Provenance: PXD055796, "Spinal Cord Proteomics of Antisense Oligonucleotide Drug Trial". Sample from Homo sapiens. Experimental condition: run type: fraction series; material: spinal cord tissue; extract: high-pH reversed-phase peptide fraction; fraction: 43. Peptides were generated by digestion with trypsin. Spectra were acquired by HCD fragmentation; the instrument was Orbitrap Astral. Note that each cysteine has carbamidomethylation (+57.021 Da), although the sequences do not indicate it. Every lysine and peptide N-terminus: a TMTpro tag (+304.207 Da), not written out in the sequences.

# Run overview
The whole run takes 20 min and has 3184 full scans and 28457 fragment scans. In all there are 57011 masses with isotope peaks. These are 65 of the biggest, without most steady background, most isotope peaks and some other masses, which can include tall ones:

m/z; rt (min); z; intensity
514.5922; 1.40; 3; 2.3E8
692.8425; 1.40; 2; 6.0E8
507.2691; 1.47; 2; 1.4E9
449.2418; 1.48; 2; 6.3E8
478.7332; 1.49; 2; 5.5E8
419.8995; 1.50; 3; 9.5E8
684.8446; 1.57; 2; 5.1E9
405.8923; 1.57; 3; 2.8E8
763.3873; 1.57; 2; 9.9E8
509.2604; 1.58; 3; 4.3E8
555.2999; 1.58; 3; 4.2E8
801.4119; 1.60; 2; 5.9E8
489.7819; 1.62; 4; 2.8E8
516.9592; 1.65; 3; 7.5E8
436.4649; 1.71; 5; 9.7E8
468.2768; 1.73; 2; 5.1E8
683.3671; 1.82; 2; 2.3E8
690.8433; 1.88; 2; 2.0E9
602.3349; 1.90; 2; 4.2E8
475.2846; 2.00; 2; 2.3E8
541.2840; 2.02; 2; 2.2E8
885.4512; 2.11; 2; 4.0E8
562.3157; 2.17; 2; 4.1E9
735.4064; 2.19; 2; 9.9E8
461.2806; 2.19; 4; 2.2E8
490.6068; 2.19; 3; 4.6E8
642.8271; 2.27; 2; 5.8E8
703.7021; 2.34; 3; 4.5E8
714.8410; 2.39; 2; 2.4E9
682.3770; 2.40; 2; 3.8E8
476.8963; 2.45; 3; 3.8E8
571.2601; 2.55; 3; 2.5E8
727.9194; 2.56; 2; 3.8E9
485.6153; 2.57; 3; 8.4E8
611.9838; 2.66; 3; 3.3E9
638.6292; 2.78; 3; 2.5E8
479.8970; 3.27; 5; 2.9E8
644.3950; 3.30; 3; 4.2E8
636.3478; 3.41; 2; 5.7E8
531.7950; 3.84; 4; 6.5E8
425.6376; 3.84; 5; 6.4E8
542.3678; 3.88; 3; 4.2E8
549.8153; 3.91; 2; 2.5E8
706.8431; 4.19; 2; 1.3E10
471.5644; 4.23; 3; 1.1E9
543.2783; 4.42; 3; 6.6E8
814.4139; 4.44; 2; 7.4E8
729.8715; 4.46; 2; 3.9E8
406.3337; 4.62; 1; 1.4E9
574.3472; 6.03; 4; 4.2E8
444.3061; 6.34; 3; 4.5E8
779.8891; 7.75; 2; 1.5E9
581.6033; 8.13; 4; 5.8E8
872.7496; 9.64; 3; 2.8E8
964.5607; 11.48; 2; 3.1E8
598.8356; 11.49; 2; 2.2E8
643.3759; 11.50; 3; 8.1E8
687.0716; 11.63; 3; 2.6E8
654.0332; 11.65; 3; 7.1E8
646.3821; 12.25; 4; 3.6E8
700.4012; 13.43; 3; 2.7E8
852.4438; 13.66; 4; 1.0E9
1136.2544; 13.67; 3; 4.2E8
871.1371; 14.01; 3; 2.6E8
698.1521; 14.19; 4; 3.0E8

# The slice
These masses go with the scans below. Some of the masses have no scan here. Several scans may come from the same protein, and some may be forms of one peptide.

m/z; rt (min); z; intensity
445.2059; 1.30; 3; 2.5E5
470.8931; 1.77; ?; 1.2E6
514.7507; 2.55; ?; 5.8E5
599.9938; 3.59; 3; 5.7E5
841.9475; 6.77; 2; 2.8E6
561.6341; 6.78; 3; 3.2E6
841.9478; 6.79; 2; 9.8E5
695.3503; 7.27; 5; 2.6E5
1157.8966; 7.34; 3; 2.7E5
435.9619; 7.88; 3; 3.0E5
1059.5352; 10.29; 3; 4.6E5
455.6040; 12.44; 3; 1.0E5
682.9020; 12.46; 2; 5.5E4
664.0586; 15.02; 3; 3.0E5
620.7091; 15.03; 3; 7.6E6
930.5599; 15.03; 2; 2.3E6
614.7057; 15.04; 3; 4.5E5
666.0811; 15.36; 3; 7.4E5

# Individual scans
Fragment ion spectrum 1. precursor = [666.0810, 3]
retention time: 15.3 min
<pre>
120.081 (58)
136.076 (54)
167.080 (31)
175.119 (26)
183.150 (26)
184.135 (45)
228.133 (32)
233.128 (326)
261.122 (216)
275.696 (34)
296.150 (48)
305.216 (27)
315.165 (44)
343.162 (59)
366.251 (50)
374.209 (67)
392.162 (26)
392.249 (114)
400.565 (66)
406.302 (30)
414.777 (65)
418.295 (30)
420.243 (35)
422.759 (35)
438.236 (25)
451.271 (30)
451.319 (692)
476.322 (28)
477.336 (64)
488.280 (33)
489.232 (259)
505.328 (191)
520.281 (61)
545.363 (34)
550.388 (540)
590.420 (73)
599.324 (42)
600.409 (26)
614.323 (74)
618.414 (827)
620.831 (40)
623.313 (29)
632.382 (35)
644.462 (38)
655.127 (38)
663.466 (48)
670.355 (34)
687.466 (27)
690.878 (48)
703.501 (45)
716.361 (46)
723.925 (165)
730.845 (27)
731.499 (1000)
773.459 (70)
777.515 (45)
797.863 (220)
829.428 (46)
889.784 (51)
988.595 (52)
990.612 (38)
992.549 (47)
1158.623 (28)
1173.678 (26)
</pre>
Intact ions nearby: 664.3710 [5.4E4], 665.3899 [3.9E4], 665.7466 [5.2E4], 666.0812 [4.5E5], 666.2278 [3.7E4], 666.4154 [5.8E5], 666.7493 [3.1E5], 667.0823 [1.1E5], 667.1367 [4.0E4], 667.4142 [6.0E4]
Peak labels: 451.319 -> y1, 550.388 -> y2, 275.696 -> y2++, 663.466 -> y3, 777.515 -> y4, 392.249 -> b1, 505.328 -> b2, 618.414 -> b3, 731.499 -> b4, 988.595 -> y6-NH3, 600.409 -> b3-H2O, 477.336 -> a2, 590.420 -> a3, 703.501 -> a4, 228.133 -> int. NL, 233.128 -> int. PY-CO, 261.122 -> int. PY, 343.162 -> int. LDN, 374.209 -> int. IPY, 489.232 -> int. PYLD, 716.361 -> int. PYLDNL, 136.076 -> imm(Y), 305.216 -> intact tag
Assignment: SLLIPYLDNLVK
Estimated confidence: 99%

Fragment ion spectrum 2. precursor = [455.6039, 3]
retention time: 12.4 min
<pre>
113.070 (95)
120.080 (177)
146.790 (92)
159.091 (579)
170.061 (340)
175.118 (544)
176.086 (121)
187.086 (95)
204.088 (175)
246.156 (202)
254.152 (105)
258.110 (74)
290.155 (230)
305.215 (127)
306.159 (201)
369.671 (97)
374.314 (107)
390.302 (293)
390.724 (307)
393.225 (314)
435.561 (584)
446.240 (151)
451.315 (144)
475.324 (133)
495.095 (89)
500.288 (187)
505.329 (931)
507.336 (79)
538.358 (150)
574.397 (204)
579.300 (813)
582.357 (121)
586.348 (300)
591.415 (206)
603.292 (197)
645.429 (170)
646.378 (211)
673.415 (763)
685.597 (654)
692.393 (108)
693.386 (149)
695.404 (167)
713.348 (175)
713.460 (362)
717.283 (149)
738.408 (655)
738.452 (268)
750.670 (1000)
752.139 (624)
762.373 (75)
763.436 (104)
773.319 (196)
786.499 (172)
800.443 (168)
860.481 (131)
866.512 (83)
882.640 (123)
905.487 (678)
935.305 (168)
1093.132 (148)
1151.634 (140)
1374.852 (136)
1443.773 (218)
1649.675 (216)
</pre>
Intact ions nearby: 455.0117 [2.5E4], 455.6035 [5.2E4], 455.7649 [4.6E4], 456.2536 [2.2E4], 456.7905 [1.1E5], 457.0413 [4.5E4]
Peak labels: 175.118 -> y1, 246.156 -> y2, 393.225 -> y3, 579.300 -> y4, 290.155 -> y4++, 692.393 -> y5, 763.436 -> y6, 860.481 -> y7, 505.329 -> b2, 673.415 -> b4, 786.499 -> b5, 390.302 -> a1, 574.397 -> a3, 120.080 -> imm(F), 159.091 -> imm(W), 305.215 -> intact tag
Assignment: LSPALWFAR
Estimated confidence: 99%

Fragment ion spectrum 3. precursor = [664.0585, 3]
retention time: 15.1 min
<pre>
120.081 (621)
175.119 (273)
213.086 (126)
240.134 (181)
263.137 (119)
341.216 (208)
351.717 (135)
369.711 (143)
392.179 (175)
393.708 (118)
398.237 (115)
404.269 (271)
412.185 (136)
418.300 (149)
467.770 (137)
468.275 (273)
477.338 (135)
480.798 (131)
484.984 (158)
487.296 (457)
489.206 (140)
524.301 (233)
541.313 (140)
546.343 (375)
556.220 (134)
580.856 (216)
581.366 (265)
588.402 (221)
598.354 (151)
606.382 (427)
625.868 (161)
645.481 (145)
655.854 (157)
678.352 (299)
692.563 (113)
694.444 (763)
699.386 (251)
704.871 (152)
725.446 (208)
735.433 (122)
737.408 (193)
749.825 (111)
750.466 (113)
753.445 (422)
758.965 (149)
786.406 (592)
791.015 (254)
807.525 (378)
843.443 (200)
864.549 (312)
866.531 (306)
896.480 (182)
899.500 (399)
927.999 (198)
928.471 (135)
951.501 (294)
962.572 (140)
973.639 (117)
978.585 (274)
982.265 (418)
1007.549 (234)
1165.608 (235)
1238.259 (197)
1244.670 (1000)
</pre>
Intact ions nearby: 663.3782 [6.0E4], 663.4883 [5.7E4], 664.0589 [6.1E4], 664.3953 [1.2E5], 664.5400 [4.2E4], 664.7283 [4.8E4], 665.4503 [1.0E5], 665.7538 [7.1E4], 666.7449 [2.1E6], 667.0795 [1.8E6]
Peak labels: 175.119 -> y1, 487.296 -> y4, 699.386 -> y6, 786.406 -> y7, 393.708 -> y7++, 899.500 -> y8, 468.275 -> b1, 581.366 -> b2, 694.444 -> b3, 807.525 -> b4, 864.549 -> b5, 978.585 -> b6, 753.445 -> y14-NH3++, 341.216 -> int. NLL, 398.237 -> int. LLGN
Assignment: YLLLGNLLSPDNVVR
Estimated confidence: 99%

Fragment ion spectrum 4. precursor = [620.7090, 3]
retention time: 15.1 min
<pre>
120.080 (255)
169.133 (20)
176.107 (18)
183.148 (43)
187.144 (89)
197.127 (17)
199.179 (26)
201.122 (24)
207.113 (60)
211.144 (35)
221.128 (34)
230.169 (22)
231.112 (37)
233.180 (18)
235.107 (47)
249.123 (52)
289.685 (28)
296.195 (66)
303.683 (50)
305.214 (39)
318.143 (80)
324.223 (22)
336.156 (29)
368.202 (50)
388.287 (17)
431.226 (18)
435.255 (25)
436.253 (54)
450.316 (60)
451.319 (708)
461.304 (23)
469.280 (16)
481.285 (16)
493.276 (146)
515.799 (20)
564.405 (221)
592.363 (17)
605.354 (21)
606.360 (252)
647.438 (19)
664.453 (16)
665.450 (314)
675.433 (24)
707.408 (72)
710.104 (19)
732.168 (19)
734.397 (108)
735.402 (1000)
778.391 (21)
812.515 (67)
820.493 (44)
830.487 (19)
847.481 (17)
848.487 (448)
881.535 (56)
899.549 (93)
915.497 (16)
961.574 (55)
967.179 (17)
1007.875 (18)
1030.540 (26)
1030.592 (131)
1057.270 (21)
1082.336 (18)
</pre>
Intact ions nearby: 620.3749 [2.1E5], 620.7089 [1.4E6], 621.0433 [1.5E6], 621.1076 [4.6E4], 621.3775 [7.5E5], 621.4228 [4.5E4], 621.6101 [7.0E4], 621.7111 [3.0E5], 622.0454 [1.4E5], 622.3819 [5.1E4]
Peak labels: 451.319 -> y1, 564.405 -> y2, 665.450 -> y3, 812.515 -> y4, 899.549 -> y5, 436.253 -> b1, 493.276 -> b2, 606.360 -> b3, 735.402 -> b4, 848.487 -> b5, 961.574 -> b6, 647.438 -> y3-H2O, 324.223 -> y3-H2O++, 881.535 -> y5-H2O, 1030.592 -> b7-H2O, 707.408 -> a4, 820.493 -> a5, 201.122 -> int. LS, 207.113 -> int. SF-CO, 221.128 -> int. FT-CO, 231.112 -> int. FT-H2O, 235.107 -> int. SF, 249.123 -> int. FT, 318.143 -> int. SFT-H2O, 336.156 -> int. SFT, 120.080 -> imm(F), 305.214 -> intact tag
Assignment: MGIEILSFTIK
Estimated confidence: 99%

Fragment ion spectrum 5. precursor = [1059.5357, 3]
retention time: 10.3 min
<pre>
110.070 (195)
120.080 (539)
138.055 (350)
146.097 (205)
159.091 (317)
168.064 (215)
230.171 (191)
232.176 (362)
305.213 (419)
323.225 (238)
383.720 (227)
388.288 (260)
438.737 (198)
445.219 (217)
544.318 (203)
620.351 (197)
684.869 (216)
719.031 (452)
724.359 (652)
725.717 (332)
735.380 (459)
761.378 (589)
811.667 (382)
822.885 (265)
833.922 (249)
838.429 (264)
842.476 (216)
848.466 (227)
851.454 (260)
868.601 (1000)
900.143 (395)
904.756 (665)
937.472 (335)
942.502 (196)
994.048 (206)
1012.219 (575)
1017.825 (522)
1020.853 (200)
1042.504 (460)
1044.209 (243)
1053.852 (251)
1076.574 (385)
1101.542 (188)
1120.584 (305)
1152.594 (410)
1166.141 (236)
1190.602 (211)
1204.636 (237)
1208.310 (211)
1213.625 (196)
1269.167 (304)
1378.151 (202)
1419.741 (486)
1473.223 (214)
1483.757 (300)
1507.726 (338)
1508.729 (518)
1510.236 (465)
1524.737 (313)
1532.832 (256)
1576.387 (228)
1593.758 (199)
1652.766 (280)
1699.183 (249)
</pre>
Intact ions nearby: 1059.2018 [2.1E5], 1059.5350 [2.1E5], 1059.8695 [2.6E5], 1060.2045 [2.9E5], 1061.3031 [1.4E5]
Peak labels: 724.359 -> y6, 684.869 -> y9++, 1483.757 -> y10, 620.351 -> b3, 735.380 -> b4, 848.466 -> b5, 1076.574 -> b7, 1204.636 -> b8, 1593.758 -> b11, 1120.584 -> b14++, 1378.151 -> y21-NH3++, 305.213 -> intact tag
Assignment: VESDLLDQEEMVDKPDIGSYER as its M+1 isotope
Estimated confidence: 90%

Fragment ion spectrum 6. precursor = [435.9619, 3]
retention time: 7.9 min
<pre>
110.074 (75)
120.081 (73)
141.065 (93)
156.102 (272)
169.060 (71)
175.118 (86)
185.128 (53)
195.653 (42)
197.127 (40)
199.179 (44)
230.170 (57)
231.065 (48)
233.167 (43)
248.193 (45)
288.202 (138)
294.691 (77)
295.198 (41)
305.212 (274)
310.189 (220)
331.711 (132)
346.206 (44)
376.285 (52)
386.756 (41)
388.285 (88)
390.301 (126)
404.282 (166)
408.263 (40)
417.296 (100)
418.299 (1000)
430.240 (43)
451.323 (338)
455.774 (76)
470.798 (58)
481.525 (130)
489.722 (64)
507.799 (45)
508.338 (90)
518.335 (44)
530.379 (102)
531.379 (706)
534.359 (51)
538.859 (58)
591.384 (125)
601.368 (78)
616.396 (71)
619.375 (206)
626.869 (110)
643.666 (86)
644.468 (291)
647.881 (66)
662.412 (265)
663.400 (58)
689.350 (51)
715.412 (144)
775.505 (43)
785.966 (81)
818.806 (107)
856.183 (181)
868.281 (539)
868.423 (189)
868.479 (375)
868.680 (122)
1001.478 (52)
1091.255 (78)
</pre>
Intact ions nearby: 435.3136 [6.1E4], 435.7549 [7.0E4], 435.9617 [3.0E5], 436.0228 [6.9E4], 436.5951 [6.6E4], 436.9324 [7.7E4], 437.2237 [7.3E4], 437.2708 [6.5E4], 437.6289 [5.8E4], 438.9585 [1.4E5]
Peak labels: nothing assigned
Assignment: no confident match

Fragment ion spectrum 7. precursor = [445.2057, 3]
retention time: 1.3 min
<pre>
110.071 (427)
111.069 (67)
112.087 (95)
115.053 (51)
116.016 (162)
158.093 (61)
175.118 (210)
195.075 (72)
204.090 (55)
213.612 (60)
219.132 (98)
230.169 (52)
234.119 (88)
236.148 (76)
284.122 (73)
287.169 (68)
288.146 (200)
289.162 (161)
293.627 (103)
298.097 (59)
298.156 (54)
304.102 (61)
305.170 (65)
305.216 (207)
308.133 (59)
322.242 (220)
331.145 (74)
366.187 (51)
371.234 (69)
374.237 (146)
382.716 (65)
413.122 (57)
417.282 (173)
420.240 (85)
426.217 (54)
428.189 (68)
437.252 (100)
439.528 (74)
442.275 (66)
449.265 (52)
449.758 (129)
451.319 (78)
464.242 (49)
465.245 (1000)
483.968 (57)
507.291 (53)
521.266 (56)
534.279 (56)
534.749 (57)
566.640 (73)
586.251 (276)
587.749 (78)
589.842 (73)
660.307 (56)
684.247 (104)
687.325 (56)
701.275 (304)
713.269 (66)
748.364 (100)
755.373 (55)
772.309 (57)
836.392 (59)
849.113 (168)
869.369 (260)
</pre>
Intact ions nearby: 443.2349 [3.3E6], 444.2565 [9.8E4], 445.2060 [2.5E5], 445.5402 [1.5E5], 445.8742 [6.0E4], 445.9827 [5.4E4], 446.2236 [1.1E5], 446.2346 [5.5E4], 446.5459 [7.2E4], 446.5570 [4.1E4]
Peak labels: 175.118 -> y1, 289.162 -> y2, 426.217 -> y3, 213.612 -> y3++, 586.251 -> y4, 293.627 -> y4++, 701.275 -> y5, 772.309 -> y6, 869.369 -> y7, 465.245 -> b1, 748.364 -> b4, 158.093 -> y1-NH3, 684.247 -> y5-NH3, 437.252 -> a1, 439.528 -> precursor-NH3+++, 284.122 -> int. PAD, 298.097 -> int. CH, 413.122 -> int. DCH, 110.071 -> imm(H), 112.087 -> imm(R-NH3)
Assignment: CPADCHNR
Estimated confidence: 99%

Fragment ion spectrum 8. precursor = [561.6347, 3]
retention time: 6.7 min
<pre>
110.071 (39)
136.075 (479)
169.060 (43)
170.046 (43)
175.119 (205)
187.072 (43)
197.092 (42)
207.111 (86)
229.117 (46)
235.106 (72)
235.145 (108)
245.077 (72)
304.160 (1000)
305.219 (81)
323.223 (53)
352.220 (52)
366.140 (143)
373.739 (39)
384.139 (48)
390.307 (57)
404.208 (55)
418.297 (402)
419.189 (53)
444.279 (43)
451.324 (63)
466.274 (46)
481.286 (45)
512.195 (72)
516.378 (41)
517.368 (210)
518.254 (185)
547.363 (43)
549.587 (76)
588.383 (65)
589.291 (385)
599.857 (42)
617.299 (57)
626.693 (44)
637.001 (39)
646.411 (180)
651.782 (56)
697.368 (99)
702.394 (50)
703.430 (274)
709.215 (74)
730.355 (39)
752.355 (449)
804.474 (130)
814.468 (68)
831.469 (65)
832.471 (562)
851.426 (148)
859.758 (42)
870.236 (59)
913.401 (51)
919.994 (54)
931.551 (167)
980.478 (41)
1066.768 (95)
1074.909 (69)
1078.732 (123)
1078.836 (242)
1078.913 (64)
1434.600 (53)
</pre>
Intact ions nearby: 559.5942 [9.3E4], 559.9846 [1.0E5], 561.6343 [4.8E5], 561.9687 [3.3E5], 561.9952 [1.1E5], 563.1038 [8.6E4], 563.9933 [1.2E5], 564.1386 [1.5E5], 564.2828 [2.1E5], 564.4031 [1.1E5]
Peak labels: 175.119 -> y1, 304.160 -> y2, 419.189 -> y3, 518.254 -> y4, 589.291 -> y5, 752.355 -> y6, 851.426 -> y7, 980.478 -> y8, 418.297 -> b1, 517.368 -> b2, 646.411 -> b3, 703.430 -> b4, 832.471 -> b5, 931.551 -> b6, 814.468 -> b5-H2O, 390.307 -> a1, 804.474 -> a5, 169.060 -> int. EG-H2O, 187.072 -> int. EG, 207.111 -> int. YA-CO, 229.117 -> int. VE, 235.106 -> int. YA, 245.077 -> int. DE, 136.075 -> imm(Y)
Assignment: LVEGEVYAVDER
Estimated confidence: 99%

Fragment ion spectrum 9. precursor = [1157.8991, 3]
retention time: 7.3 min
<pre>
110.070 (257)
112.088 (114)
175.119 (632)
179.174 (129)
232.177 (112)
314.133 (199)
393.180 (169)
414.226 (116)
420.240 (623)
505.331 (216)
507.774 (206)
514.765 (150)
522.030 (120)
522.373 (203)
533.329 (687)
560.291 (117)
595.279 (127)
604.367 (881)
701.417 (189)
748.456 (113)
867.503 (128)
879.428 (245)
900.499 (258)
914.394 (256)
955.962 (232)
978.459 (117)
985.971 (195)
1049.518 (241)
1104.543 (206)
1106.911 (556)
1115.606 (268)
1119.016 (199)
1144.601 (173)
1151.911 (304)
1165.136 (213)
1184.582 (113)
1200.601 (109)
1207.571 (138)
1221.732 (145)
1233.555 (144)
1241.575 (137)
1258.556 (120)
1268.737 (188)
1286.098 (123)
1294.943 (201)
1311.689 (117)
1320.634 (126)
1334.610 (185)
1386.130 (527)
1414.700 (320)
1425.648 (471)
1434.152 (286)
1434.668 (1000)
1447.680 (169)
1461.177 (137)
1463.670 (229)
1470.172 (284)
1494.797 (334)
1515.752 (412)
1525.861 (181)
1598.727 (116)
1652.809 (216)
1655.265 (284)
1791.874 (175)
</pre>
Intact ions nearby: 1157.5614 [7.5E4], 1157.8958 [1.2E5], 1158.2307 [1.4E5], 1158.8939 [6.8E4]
Peak labels: 175.119 -> y1, 560.291 -> y4, 900.499 -> y7, 507.774 -> y8++, 1200.601 -> y10, 1515.752 -> y13, 1652.809 -> y14, 1434.152 -> y25++, 420.240 -> b1, 533.329 -> b2, 604.367 -> b3, 701.417 -> b4, 1414.700 -> b11, 978.459 -> b15++, 1286.098 -> b21++, 1425.648 -> y25-NH3++, 1461.177 -> y26-NH3++, 867.503 -> b6-H2O, 1447.680 -> b24-NH3++, 505.331 -> a2, 1151.911 -> precursor-NH3+++, 314.133 -> int. PSE, 110.070 -> imm(H), 112.088 -> imm(R-NH3)
Assignment: DLAPPSEPSESFQEHTVDGENQIVFTHR as its M+1 isotope
Estimated confidence: 90%

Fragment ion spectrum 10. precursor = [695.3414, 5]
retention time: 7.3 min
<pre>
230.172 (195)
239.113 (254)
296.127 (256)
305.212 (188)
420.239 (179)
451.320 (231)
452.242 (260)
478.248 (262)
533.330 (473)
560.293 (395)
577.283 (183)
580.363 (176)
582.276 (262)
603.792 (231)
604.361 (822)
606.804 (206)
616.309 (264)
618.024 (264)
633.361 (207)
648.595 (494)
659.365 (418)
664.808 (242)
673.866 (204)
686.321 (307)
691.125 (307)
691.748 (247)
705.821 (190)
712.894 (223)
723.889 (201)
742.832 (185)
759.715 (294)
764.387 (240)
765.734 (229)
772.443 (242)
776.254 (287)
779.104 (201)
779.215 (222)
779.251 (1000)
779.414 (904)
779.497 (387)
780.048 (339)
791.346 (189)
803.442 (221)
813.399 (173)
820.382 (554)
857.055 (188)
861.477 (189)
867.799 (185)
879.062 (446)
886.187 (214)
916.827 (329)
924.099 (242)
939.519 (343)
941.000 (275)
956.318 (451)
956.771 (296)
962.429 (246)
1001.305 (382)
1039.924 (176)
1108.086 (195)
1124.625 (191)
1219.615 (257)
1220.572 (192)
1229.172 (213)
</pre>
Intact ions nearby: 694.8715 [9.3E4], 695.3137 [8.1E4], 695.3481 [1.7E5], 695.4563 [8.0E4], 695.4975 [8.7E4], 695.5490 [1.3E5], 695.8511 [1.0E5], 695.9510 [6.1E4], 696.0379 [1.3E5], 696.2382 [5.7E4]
Peak labels: 560.293 -> y4, 659.365 -> y5, 772.443 -> y6, 686.321 -> y17+++, 924.099 -> y24+++, 420.239 -> b1, 533.330 -> b2, 604.361 -> b3, 1220.572 -> b20-NH3++, 305.212 -> intact tag
Assignment: DLAPPSEPSESFQEHTVDGENQIVFTHR as its M+2 isotope
Estimated confidence: 90%

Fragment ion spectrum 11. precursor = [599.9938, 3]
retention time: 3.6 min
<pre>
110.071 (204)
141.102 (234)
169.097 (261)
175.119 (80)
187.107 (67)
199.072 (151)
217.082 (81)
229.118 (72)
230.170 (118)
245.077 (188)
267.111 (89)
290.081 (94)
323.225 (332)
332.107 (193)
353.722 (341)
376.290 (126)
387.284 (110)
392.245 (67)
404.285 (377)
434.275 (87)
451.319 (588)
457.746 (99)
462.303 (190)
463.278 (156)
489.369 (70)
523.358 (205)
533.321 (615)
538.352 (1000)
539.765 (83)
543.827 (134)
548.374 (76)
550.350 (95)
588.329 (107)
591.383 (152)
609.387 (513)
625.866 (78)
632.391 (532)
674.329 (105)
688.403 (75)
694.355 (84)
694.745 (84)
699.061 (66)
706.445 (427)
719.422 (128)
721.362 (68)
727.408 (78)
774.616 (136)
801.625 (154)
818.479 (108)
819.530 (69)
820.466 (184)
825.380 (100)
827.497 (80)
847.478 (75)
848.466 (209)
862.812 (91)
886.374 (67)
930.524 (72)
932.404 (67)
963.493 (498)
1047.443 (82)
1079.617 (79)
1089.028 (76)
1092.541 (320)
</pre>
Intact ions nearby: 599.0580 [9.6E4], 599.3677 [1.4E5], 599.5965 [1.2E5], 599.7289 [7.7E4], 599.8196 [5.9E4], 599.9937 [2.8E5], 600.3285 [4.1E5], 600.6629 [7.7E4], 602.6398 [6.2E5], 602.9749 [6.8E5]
Peak labels: 451.319 -> y1, 538.352 -> y2, 609.387 -> y3, 706.445 -> y4, 353.722 -> y4++, 404.285 -> b1, 533.321 -> b2, 632.391 -> b3, 719.422 -> b4, 848.466 -> b5, 963.493 -> b6, 1092.541 -> b7, 591.383 -> y3-H2O, 376.290 -> a1, 820.466 -> a5, 141.102 -> int. PA-CO, 169.097 -> int. PA, 187.107 -> int. VS, 199.072 -> int. SE-H2O, 217.082 -> int. SE, 229.118 -> int. EV, 245.077 -> int. ED, 332.107 -> int. SED
Assignment: VEVSEDEPASK
Estimated confidence: 99%

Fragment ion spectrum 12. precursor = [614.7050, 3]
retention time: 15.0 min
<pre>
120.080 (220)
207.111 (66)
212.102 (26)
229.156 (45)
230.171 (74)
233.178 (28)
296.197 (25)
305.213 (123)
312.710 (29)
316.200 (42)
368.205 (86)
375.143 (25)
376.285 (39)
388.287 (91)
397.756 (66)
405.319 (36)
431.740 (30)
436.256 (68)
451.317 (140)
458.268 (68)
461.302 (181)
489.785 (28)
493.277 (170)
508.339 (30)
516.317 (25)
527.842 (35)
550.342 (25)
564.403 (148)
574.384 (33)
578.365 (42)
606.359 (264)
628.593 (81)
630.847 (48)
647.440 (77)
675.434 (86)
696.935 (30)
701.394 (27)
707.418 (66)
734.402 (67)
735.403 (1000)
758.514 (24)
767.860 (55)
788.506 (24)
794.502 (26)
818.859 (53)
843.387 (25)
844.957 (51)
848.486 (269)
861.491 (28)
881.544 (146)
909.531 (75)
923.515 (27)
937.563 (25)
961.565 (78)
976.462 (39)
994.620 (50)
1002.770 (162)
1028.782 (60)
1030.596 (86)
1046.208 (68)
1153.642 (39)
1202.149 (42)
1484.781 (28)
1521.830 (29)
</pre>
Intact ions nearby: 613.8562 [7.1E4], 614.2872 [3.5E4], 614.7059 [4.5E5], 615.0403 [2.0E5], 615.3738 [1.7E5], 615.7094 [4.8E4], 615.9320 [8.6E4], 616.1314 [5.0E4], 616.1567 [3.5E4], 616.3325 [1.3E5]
Relative to scan 4, this peptide measures about 18.01 Da lighter. Recurring here: scan 4's b1, b2, b3, b4, b5, b6, y1 and y2. Shifted by that mass: that scan's y3 to 647.440, y4 to 794.502, y5 to 881.544.
Peak labels: 451.317 -> y1, 564.403 -> y2, 647.440 -> y3, 794.502 -> y4, 397.756 -> y4++, 881.544 -> y5, 994.620 -> y6, 675.434 -> y9++, 436.256 -> b1, 493.277 -> b2, 606.359 -> b3, 735.403 -> b4, 848.486 -> b5, 961.565 -> b6, 1030.596 -> b7-H2O, 578.365 -> a3, 120.080 -> imm(F), 305.213 -> intact tag
Assignment: MGIEILSFT[Dehydrated]IK
Estimated confidence: 90%

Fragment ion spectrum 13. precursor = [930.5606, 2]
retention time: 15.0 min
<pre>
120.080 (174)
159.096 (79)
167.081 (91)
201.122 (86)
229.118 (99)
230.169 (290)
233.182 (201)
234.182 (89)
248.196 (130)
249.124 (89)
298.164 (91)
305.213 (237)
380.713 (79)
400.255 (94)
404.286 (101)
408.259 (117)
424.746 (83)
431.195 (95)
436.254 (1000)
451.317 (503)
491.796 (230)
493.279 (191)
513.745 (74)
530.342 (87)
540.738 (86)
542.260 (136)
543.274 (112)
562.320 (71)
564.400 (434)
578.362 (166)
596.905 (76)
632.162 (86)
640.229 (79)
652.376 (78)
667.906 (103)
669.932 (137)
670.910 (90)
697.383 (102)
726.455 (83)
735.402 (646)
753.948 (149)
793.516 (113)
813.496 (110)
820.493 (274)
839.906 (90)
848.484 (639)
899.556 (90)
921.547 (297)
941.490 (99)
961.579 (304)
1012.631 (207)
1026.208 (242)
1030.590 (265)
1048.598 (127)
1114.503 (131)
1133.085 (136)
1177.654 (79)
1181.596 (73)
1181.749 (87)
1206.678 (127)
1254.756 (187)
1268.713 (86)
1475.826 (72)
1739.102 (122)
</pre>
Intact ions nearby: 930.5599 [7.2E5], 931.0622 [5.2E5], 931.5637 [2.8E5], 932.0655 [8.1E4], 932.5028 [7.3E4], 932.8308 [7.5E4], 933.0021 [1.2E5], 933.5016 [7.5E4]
The same neutral mass as scan 4, in a different charge state and at about the same time. The peaks in common include that scan's b1, b2, b4, b5, b6, y1, y2 and y5.
Peak labels: 451.317 -> y1, 564.400 -> y2, 899.556 -> y5, 1012.631 -> y6, 1254.756 -> y8, 436.254 -> b1, 493.279 -> b2, 735.402 -> b4, 848.484 -> b5, 961.579 -> b6, 1048.598 -> b7, 1030.590 -> b7-H2O, 1177.654 -> b8-H2O, 408.259 -> a1, 578.362 -> a3, 820.493 -> a5, 921.547 -> precursor-H2O++, 201.122 -> int. LS, 249.124 -> int. FT, 120.080 -> imm(F), 305.213 -> intact tag
Assignment: MGIEILSFTIK
Estimated confidence: 99%

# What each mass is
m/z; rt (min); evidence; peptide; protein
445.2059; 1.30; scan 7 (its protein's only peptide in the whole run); CPADCHNR; TNC (rests on one peptide)
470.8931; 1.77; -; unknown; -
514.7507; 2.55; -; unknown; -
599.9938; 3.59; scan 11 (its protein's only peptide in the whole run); VEVSEDEPASK; SURF6 (rests on one peptide)
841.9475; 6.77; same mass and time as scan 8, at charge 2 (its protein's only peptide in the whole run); LVEGEVYAVDER; GGACT (rests on one peptide)
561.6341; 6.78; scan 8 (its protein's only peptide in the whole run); LVEGEVYAVDER; GGACT (rests on one peptide)
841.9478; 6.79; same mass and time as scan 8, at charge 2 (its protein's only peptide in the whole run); LVEGEVYAVDER; GGACT (rests on one peptide)
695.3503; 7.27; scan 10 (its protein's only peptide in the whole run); DLAPPSEPSESFQEHTVDGENQIVFTHR as its M+2 isotope; TNC (rests on one peptide)
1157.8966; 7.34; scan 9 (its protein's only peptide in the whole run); DLAPPSEPSESFQEHTVDGENQIVFTHR as its M+1 isotope; TNC (rests on one peptide)
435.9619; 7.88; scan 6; unknown; -
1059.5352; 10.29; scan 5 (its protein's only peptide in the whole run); VESDLLDQEEMVDKPDIGSYER as its M+1 isotope; DMXL2 (rests on one peptide)
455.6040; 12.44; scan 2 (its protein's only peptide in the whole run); LSPALWFAR; S1PR5 (rests on one peptide)
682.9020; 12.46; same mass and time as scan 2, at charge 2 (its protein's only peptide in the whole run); LSPALWFAR; S1PR5 (rests on one peptide)
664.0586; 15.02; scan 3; YLLLGNLLSPDNVVR; IPO5
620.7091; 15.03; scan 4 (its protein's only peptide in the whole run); MGIEILSFTIK; FLOT2 (rests on one peptide)
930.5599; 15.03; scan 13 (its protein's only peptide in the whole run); MGIEILSFTIK; FLOT2 (rests on one peptide)
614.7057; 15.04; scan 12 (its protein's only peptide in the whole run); MGIEILSFT[Dehydrated]IK; FLOT2 (rests on one peptide)
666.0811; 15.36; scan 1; SLLIPYLDNLVK; IPO5

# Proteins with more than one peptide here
- Scans 1 and 3: 2 peptides of Importin-5 (IPO5, O00410). These scans cover residues 12-26 and 476-487 of its 1097 residues.
- Scans 7, 9 and 10: 2 peptides of Tenascin (TNC, P24821). These scans cover residues 76-103 and 377-384 of its 2201 residues.